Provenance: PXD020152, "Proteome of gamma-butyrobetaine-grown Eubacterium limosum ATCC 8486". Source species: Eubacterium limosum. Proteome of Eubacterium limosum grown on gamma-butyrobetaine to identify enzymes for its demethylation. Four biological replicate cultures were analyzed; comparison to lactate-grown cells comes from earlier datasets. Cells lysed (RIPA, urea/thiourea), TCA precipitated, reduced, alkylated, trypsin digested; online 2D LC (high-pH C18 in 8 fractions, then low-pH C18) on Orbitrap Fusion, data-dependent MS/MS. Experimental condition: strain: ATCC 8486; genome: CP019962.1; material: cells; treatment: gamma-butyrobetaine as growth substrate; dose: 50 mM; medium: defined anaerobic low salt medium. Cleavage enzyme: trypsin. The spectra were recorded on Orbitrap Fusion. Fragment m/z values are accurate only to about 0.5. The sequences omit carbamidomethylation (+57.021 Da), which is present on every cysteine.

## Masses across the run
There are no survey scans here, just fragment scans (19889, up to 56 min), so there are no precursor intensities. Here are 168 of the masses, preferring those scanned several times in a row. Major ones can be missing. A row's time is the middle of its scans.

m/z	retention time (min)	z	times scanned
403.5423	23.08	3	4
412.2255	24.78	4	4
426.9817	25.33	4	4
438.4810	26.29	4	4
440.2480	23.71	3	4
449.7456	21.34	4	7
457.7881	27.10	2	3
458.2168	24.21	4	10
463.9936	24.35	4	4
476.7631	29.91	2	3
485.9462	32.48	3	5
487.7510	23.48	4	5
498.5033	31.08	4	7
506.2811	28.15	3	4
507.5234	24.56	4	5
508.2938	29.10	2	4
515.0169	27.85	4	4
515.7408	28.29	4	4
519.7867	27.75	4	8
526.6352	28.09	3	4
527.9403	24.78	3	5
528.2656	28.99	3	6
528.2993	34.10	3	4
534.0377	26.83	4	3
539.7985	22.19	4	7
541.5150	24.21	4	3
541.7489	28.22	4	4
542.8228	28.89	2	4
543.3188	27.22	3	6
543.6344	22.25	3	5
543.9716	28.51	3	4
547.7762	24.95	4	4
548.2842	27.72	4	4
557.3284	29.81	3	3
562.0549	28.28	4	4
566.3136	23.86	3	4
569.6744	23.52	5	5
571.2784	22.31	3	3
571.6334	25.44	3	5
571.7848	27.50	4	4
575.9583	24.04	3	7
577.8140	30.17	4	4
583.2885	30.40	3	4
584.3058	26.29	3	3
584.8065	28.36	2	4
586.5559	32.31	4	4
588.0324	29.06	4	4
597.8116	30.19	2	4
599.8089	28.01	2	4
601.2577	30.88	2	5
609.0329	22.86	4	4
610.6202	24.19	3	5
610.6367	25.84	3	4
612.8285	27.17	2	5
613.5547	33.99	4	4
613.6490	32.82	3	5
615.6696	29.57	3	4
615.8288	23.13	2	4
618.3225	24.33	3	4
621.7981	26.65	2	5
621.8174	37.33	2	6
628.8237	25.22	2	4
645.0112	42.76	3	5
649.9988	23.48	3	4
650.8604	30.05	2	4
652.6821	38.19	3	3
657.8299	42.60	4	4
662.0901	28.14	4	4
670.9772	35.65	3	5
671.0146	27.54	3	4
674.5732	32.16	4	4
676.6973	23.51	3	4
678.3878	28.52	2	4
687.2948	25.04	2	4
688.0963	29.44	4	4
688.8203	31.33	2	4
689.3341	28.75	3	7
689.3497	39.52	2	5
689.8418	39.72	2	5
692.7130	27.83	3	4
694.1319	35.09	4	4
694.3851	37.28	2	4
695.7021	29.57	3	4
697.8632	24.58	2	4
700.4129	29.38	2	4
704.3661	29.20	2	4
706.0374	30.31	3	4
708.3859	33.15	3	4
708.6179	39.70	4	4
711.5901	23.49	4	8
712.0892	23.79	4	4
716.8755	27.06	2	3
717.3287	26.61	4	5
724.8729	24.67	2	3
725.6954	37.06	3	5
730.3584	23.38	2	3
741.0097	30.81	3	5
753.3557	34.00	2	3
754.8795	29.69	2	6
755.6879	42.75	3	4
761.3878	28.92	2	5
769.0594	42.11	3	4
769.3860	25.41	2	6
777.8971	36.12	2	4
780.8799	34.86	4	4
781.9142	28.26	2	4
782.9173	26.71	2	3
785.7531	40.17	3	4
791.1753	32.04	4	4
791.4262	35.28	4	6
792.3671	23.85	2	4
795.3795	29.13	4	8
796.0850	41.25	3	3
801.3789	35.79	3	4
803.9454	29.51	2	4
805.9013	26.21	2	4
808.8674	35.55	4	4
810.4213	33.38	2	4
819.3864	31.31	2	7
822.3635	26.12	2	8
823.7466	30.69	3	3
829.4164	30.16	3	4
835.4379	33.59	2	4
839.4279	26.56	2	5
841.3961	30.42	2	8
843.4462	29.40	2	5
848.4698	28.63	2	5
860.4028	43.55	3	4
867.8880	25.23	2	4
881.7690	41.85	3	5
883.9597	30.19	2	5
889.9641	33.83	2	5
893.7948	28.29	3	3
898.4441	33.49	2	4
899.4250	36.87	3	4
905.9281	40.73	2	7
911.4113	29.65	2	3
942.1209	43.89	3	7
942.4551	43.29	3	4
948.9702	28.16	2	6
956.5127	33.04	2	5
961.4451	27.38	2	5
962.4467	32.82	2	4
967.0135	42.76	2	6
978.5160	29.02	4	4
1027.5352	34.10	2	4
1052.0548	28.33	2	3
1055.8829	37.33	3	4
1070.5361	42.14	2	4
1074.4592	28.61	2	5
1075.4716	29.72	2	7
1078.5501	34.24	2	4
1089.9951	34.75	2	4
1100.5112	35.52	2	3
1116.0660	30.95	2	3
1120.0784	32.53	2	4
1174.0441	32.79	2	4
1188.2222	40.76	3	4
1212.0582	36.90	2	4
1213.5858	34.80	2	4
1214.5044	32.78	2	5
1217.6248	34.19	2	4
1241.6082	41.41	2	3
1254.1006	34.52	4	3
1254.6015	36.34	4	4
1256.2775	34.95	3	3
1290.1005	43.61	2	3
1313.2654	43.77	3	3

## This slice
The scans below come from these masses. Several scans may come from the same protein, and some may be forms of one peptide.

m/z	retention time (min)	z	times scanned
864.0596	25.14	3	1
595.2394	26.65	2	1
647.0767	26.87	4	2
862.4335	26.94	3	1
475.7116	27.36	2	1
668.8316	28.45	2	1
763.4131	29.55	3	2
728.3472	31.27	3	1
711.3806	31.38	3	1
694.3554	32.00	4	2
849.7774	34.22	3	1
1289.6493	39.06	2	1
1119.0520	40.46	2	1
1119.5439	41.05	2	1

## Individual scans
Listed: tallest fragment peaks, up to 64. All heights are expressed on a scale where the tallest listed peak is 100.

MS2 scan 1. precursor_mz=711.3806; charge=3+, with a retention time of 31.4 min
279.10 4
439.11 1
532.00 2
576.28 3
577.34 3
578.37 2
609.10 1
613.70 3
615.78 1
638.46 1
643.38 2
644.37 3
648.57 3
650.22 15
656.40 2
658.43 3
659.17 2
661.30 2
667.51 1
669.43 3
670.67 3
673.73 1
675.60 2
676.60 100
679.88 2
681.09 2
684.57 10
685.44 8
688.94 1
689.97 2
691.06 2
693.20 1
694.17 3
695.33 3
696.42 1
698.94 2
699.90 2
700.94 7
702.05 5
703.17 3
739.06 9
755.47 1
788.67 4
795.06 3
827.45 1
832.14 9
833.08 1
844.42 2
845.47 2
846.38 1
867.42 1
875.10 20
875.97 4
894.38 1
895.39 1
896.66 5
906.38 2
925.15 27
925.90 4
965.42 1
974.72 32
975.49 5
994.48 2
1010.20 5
Best hit: LAVGESVAETLRPIQEEYK
Confidence in the match: 99%
What each peak is: 906.38 y(7) | 739.06 y(12)²⁺ | 788.67 y(13)²⁺ | 832.14 y(14)²⁺ | 896.66 y(15)²⁺ | 925.15 y(16)²⁺ | 974.72 y(17)²⁺ | 650.22 y(17)³⁺ | 1010.20 y(18)²⁺

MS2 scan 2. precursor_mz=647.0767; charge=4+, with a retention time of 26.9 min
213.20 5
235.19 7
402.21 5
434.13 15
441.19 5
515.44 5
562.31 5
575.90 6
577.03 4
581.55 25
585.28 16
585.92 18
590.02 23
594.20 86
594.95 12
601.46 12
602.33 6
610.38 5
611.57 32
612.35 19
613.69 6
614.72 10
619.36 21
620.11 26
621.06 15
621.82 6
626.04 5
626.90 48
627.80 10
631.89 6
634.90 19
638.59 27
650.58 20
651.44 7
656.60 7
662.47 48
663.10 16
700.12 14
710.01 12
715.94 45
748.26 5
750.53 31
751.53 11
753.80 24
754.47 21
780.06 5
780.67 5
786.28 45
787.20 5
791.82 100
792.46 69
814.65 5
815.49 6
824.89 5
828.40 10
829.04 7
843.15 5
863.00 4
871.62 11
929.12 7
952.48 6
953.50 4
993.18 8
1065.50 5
Best hit: LVNNCGADGGQTVPHLHYHLLGGR
Confidence in the match: 99%
What each peak is: 402.21 y(4) | 515.44 y(5) | 815.49 y(7) | 952.48 y(8) | 1065.50 y(9) | 650.58 y(11)²⁺ | 700.12 y(12)²⁺ | 750.53 y(13)²⁺ | 814.65 y(14)²⁺ | 843.15 y(15)²⁺ | 871.62 y(16)²⁺ | 581.55 y(16)³⁺ | 929.12 y(17)²⁺ | 993.18 y(19)²⁺ | 662.47 y(19)³⁺ | 715.94 y(20)³⁺ | 753.80 y(21)³⁺ | 791.82 y(22)³⁺ | 213.20 b(2) | 441.19 b(4) | 601.46 b(5) | 594.20 b(12)²⁺ | 634.90 b(13)-H2O²⁺ | 602.33 b(5) isotope | 953.50 y(8) isotope

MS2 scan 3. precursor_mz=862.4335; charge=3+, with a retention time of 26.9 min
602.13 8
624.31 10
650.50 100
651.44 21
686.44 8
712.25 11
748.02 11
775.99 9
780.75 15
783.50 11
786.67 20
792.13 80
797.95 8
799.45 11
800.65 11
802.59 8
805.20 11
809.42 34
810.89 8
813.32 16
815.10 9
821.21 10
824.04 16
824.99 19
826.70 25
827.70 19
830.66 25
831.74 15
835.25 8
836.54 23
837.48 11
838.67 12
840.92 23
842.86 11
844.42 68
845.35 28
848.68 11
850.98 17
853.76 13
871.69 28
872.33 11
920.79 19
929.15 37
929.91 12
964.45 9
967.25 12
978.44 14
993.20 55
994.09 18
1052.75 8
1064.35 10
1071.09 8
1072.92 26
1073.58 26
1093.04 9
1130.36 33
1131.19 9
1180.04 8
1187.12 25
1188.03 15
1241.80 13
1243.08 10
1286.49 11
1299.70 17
Same neutral mass as scan 2, in a different charge state and at about the same time. Recurring here: scan 2's y(11)²⁺, y(15)²⁺, y(16)²⁺, y(17)²⁺, y(19)²⁺ and y(22)³⁺.
Best hit: LVNNCGADGGQTVPHLHYHLLGGR
Confidence in the match: 99%
What each peak is: 1299.70 y(11) | 650.50 y(11)²⁺ | 842.86 y(15)²⁺ | 871.69 y(16)²⁺ | 929.15 y(17)²⁺ | 964.45 y(18)²⁺ | 993.20 y(19)²⁺ | 1072.92 y(20)²⁺ | 1130.36 y(21)²⁺ | 1187.12 y(22)²⁺ | 792.13 y(22)³⁺ | 844.42 b(8) | 1286.49 b(13) | 712.25 b(7)-NH3 | 845.35 b(8) isotope

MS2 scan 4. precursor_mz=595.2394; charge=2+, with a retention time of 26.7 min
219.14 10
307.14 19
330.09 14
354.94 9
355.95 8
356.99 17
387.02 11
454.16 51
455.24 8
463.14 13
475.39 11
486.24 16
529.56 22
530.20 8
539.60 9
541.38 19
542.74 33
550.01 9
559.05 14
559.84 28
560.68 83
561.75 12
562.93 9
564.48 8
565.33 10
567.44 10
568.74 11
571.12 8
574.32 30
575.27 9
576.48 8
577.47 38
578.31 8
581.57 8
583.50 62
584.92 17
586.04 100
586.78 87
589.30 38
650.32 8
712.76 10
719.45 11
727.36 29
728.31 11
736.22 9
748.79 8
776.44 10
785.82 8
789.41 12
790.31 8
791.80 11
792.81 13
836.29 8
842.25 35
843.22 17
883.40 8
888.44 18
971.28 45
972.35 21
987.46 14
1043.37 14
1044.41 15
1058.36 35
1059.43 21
Best hit: MSEDCIFCK
Confidence in the match: 99%
What each peak is: 307.14 y(2) | 454.16 y(3) | 567.44 y(4) | 727.36 y(5) | 842.25 y(6) | 971.28 y(7) | 486.24 y(7)²⁺ | 1058.36 y(8) | 219.14 b(2) | 463.14 b(4) | 736.22 b(6) | 883.40 b(7) | 1043.37 b(8) | 330.09 b(3)-H2O | 586.04 precursor-H2O²⁺ | 455.24 y(3) isotope | 728.31 y(5) isotope | 843.22 y(6) isotope | 972.35 y(7) isotope | 1059.43 y(8) isotope

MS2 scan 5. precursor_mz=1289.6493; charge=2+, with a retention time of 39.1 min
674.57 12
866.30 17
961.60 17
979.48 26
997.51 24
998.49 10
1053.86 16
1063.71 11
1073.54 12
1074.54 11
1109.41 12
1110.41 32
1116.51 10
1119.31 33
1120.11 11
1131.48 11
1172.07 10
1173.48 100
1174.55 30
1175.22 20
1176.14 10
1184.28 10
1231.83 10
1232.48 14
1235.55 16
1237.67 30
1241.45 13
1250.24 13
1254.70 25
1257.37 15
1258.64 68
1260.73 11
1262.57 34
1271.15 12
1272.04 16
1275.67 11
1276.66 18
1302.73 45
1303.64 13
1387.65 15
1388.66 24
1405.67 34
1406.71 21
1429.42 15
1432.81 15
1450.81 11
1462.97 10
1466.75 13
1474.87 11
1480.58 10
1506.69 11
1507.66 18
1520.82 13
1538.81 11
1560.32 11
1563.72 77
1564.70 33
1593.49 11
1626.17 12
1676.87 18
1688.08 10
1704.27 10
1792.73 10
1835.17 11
Best hit: DIILGTDSSIGGFEPDSSITLDLGR
Confidence in the match: 90%
What each peak is: 674.57 y(6) | 961.60 y(9) | 1173.48 y(11) | 1302.73 y(12) | 1506.69 y(14) | 1563.72 y(15) | 1676.87 y(16) | 1119.31 y(22)²⁺ | 1232.48 y(24)²⁺ | 1276.66 b(13) | 1405.67 b(14) | 997.51 b(10)-H2O | 1258.64 b(13)-H2O | 1387.65 b(14)-H2O | 998.49 b(10)-H2O isotope | 1174.55 y(11) isotope | 1303.64 y(12) isotope | 1406.71 b(14) isotope | 1564.70 y(15) isotope

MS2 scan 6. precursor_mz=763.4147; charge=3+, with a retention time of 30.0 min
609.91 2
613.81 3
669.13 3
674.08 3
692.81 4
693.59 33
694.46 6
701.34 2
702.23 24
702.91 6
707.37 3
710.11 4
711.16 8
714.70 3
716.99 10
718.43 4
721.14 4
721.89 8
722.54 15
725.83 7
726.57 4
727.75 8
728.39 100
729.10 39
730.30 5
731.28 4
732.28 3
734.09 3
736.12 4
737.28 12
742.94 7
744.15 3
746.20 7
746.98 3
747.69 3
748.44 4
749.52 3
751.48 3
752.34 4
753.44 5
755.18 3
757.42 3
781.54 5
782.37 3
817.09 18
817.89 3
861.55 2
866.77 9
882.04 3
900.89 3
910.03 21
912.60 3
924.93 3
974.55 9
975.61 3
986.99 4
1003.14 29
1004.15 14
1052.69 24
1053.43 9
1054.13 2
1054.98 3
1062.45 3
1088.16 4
Against scan 1, this peptide measures about 156.10 Da heavier. Moved by the same mass, divided by the ion's charge: scan 1's y(12)²⁺ to 817.09 (y(13)²⁺ here), y(13)²⁺ to 866.77 (y(14)²⁺ here), y(14)²⁺ to 910.03 (y(15)²⁺ here), y(15)²⁺ to 974.55 (y(16)²⁺ here), y(16)²⁺ to 1003.14 (y(17)²⁺ here).
Best hit: LAVGESVAETLRPIQEEYKR
Confidence in the match: 99%
What each peak is: 716.99 y(11)²⁺ | 817.09 y(13)²⁺ | 866.77 y(14)²⁺ | 910.03 y(15)²⁺ | 974.55 y(16)²⁺ | 1003.14 y(17)²⁺ | 1052.69 y(18)²⁺ | 702.23 y(18)³⁺

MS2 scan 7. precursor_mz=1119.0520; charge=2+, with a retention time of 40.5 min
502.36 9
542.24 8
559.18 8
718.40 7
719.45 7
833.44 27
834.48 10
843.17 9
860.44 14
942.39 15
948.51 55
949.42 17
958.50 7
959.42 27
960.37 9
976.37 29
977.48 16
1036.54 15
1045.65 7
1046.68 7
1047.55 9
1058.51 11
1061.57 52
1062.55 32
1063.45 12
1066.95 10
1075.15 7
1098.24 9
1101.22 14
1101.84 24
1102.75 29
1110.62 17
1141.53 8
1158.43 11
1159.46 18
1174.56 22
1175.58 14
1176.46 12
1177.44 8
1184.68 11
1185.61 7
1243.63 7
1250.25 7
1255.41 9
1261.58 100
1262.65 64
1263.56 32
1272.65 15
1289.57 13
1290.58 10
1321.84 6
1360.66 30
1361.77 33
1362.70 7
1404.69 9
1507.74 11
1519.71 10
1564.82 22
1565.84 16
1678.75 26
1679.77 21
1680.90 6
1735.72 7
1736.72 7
Best hit: SDENINGFVSLLDDTDTIIR
Confidence in the match: 99%
What each peak is: 502.36 y(4) | 718.40 y(6) | 833.44 y(7) | 948.51 y(8) | 1061.57 y(9) | 1174.56 y(10) | 1261.58 y(11) | 1360.66 y(12) | 1507.74 y(13) | 1564.82 y(14) | 1678.75 y(15) | 559.18 b(5) | 976.37 b(9) | 1289.57 b(12) | 1404.69 b(13) | 1519.71 b(14) | 1735.72 b(16) | 1243.63 y(11)-H2O | 542.24 b(5)-NH3 | 860.44 b(8)-NH3 | 958.50 b(9)-H2O | 959.42 b(9)-NH3 | 1045.65 b(10)-H2O | 1158.43 b(11)-H2O | 1159.46 b(11)-NH3 | 1272.65 b(12)-NH3 | 834.48 y(7) isotope | 949.42 y(8) isotope | 960.37 b(9)-NH3 isotope | 977.48 b(9) isotope | 1062.55 y(9) isotope | 1175.58 y(10) isotope | 1262.65 y(11) isotope | 1290.58 b(12) isotope | 1565.84 y(14) isotope | 1679.77 y(15) isotope | 1736.72 b(16) isotope

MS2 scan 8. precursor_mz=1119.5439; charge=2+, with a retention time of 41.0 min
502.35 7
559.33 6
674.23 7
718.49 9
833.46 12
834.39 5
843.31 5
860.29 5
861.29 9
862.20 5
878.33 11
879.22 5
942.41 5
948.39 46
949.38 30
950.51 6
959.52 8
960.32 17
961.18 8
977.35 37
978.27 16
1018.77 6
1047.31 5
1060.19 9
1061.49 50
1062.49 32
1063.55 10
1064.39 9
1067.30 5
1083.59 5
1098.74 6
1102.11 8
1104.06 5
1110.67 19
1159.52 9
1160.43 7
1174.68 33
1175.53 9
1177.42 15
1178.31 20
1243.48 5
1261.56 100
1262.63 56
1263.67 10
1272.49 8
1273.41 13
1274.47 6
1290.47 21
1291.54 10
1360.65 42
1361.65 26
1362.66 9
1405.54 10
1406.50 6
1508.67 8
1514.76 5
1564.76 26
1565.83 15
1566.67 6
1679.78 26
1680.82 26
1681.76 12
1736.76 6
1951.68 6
Compared with scan 7, this peptide measures about 0.98 Da heavier. Recurring here: scan 7's y(6), y(7), y(8), y(9), y(10), y(11), y(12) and y(14).
Best hit: SDENIN(+0.98)GFVSLLDDTDTIIR
Confidence in the match: 95%
What each peak is: 502.35 y(4) | 718.49 y(6) | 833.46 y(7) | 948.39 y(8) | 1061.49 y(9) | 1174.68 y(10) | 1261.56 y(11) | 1360.65 y(12) | 1564.76 y(14) | 1679.78 y(15) | 559.33 b(5) | 674.23 b(6) | 878.33 b(8) | 977.35 b(9) | 1064.39 b(10) | 1177.42 b(11) | 1290.47 b(12) | 1405.54 b(13) | 1736.76 b(16) | 1243.48 y(11)-H2O | 860.29 b(8)-H2O | 861.29 b(8)-NH3 | 960.32 b(9)-NH3 | 1047.31 b(10)-NH3 | 1159.52 b(11)-H2O | 1272.49 b(12)-H2O | 1110.67 precursor-H2O²⁺ | 834.39 y(7) isotope | 862.20 b(8)-NH3 isotope | 879.22 b(8) isotope | 949.38 y(8) isotope | 961.18 b(9)-NH3 isotope | 978.27 b(9) isotope | 1062.49 y(9) isotope | 1175.53 y(10) isotope | 1262.63 y(11) isotope | 1291.54 b(12) isotope | 1361.65 y(12) isotope | 1406.50 b(13) isotope | 1565.83 y(14) isotope | 1680.82 y(15) isotope

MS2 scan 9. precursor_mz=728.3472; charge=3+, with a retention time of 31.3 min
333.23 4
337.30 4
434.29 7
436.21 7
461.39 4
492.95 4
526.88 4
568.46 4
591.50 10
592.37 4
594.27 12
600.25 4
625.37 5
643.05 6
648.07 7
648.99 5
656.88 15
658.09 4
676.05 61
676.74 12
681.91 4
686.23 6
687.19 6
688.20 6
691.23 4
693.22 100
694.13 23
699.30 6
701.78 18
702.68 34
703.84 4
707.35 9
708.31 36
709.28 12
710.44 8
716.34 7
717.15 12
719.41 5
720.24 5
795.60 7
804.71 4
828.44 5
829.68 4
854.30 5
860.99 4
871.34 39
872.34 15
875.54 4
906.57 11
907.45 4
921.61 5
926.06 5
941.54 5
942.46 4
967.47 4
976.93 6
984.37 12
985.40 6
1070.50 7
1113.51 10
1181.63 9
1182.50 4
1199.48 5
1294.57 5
Best hit: ENKPGVSNLMEIYNCTTGR
Confidence in the match: 99%
What each peak is: 333.23 y(3) | 434.29 y(4) | 594.27 y(5) | 708.31 y(6) | 871.34 y(7) | 436.21 y(7)²⁺ | 984.37 y(8) | 1113.51 y(9) | 906.57 y(16)²⁺ | 625.37 b(6) | 1070.50 b(10) | 1199.48 b(11) | 600.25 b(11)²⁺ | 656.88 b(12)²⁺ | 795.60 b(14)²⁺ | 875.54 b(15)²⁺ | 926.06 b(16)²⁺ | 691.23 y(6)-NH3 | 854.30 y(7)-NH3 | 1181.63 b(11)-H2O | 591.50 b(11)-H2O²⁺ | 709.28 y(6) isotope | 872.34 y(7) isotope | 985.40 y(8) isotope

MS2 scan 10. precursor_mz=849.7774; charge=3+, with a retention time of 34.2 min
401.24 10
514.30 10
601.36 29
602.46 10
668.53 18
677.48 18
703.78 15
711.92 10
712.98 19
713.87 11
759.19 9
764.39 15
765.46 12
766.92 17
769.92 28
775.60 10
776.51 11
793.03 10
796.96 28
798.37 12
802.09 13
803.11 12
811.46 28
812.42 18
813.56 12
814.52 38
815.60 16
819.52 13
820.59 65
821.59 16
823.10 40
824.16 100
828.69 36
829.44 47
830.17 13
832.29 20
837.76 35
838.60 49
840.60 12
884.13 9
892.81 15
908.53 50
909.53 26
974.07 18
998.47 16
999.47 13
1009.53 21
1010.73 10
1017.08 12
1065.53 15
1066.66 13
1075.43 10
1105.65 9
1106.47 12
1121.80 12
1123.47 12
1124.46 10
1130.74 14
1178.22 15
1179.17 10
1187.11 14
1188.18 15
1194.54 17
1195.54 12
Best hit: KPFIYYDAPVTENTGSYSLLLR
Confidence in the match: 99%
What each peak is: 401.24 y(3) | 514.30 y(4) | 601.36 y(5) | 764.39 y(6) | 908.53 y(8) | 1009.53 y(9) | 1123.47 y(10) | 677.48 y(12)²⁺ | 775.60 y(14)²⁺ | 998.47 b(8) | 1194.54 b(10) | 712.98 b(12)²⁺ | 769.92 b(13)²⁺ | 820.59 b(14)²⁺ | 974.07 b(17)²⁺ | 1130.74 b(20)²⁺ | 1187.11 b(21)²⁺ | 1178.22 b(21)-H2O²⁺ | 602.46 y(5) isotope | 909.53 y(8) isotope | 1010.73 y(9) isotope | 1124.46 y(10) isotope | 1195.54 b(10) isotope

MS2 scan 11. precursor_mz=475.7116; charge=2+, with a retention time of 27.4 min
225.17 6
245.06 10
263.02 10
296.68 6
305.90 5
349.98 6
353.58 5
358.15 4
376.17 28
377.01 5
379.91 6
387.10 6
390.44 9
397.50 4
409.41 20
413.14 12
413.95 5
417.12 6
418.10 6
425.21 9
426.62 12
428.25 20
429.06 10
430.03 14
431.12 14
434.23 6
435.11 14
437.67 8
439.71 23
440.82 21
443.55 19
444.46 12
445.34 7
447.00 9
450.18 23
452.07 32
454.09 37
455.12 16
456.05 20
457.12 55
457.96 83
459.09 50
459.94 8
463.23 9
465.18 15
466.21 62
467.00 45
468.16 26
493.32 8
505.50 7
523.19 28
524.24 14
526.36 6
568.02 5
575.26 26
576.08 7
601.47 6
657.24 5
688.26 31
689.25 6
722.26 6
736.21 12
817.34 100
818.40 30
Best hit: DVNVM(+15.99)IED
Confidence in the match: 99%
What each peak is: 263.02 y(2) | 376.17 y(3) | 523.19 y(4) | 736.21 y(6) | 428.25 b(4) | 575.26 b(5) | 688.26 b(6) | 817.34 b(7) | 245.06 y(2)-H2O | 358.15 y(3)-H2O | 466.21 precursor-H2O²⁺ | 377.01 y(3) isotope | 576.08 b(5) isotope | 689.25 b(6) isotope

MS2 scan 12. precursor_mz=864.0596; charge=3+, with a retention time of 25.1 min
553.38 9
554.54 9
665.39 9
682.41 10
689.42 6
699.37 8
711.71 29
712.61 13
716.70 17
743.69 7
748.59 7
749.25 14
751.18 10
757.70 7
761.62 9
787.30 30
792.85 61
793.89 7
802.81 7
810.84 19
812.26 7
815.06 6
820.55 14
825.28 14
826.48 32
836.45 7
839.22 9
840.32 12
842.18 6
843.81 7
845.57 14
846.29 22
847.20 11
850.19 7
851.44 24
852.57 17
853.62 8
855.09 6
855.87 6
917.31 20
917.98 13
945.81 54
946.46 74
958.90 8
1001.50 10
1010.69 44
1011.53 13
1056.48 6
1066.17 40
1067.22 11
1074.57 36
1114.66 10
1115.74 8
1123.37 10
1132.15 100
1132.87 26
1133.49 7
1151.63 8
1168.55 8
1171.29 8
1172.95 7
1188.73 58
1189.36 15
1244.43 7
Best hit: ITLDQEGNPTVTQSDMDHGSSETK
Confidence in the match: 90%
What each peak is: 711.71 y(13)²⁺ | 761.62 y(14)²⁺ | 917.31 y(17)²⁺ | 945.81 y(18)²⁺ | 1010.69 y(19)²⁺ | 1074.57 y(20)²⁺ | 1132.15 y(21)²⁺ | 1188.73 y(22)²⁺ | 792.85 y(22)³⁺ | 826.48 y(23)³⁺ | 1168.55 b(11) | 699.37 b(13)²⁺ | 553.38 b(5)-H2O | 682.41 b(6)-H2O | 1151.63 b(11)-NH3

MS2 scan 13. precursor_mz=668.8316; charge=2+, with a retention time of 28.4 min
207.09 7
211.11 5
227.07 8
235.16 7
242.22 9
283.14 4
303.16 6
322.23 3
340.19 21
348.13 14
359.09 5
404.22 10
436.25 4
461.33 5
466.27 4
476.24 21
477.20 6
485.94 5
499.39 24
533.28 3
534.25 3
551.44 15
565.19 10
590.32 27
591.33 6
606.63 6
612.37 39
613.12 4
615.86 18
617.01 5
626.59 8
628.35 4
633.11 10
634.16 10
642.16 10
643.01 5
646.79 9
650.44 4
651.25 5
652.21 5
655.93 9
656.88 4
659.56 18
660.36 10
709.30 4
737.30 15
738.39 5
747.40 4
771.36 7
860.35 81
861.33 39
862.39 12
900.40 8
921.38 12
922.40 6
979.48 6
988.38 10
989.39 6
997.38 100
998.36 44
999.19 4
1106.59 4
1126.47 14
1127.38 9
Best hit: LPEPYFGETGAR
Confidence in the match: 99%
What each peak is: 303.16 y(3) | 404.22 y(4) | 533.28 y(5) | 590.32 y(6) | 737.30 y(7) | 900.40 y(8) | 997.38 y(9) | 499.39 y(9)²⁺ | 1126.47 y(10) | 612.37 y(11)²⁺ | 211.11 b(2) | 340.19 b(3) | 747.40 b(6) | 979.48 y(9)-H2O | 322.23 b(3)-H2O | 591.33 y(6) isotope | 738.39 y(7) isotope | 998.36 y(9) isotope | 1127.38 y(10) isotope

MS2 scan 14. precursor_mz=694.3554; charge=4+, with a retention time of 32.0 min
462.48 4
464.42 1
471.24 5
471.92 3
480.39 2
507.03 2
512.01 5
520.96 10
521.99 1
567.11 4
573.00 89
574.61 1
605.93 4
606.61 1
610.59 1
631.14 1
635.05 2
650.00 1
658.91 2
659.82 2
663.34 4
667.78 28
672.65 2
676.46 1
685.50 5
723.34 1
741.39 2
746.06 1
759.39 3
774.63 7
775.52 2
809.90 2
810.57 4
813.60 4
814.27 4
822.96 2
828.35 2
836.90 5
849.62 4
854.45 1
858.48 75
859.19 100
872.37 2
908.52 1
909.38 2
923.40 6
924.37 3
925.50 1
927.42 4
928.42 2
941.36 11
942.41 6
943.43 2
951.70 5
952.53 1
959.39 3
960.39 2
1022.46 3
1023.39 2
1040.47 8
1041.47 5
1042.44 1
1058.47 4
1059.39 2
Best hit: EHYESILSVPAGDDIISHIHTVANR isolated at M+1
Confidence in the match: 90%
What each peak is: 774.63 y(14)²⁺ | 809.90 y(15)²⁺ | 858.48 y(16)²⁺ | 573.00 y(16)³⁺ | 951.70 y(18)²⁺ | 759.39 b(6) | 959.39 b(8) | 1058.47 b(9) | 941.36 b(8)-H2O | 1040.47 b(9)-H2O | 520.96 b(9)-H2O²⁺ | 942.41 b(8)-H2O isotope | 960.39 b(8) isotope | 1041.47 b(9)-H2O isotope | 1059.39 b(9) isotope

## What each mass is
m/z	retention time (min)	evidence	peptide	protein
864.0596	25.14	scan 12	ITLDQEGNPTVTQSDMDHGSSETK	Fibronectin type-III domain-containing protein (A0AAC9QTC7)
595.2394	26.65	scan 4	MSEDCIFCK	Histidine triad nucleotide-binding protein (A0AAC9QVG4)
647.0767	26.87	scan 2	LVNNCGADGGQTVPHLHYHLLGGR	Histidine triad nucleotide-binding protein (A0AAC9QVG4)
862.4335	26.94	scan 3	LVNNCGADGGQTVPHLHYHLLGGR	Histidine triad nucleotide-binding protein (A0AAC9QVG4)
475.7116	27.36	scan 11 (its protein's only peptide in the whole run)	DVNVM(+15.99)IED	rpmF (rests on one peptide)
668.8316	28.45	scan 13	LPEPYFGETGAR	trpS
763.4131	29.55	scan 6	LAVGESVAETLRPIQEEYKR	trpS
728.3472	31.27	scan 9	ENKPGVSNLMEIYNCTTGR	trpS
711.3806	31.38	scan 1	LAVGESVAETLRPIQEEYK	trpS
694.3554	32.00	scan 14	EHYESILSVPAGDDIISHIHTVANR isolated at M+1	Histidine triad nucleotide-binding protein (A0AAC9QVG4)
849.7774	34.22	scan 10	KPFIYYDAPVTENTGSYSLLLR	Fibronectin type-III domain-containing protein (A0AAC9QTC7)
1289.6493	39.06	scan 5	DIILGTDSSIGGFEPDSSITLDLGR	Fibronectin type-III domain-containing protein (A0AAC9QTC7)
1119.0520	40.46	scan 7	SDENINGFVSLLDDTDTIIR	trpS
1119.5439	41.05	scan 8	SDENIN(+0.98)GFVSLLDDTDTIIR	trpS

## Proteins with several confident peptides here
- Scans 1, 6, 7, 8, 9 and 13: 5 peptides of Tryptophan--tRNA ligase (trpS, A0AAC9W2Z0). These scans cover residues 177-188, 202-221, 239-257 and 276-295 of its 334 residues.
- Scans 2, 3, 4 and 14: 3 peptides of Histidine triad nucleotide-binding protein (B2M23_12250, A0AAC9QVG4). These scans cover residues 1-9, 46-70 and 84-107 of its 114 residues.
- Scans 5, 10 and 12: 3 peptides of Fibronectin type-III domain-containing protein (B2M23_08285, A0AAC9QTC7). These scans cover residues 55-79, 317-338 and 408-431 of its 543 residues.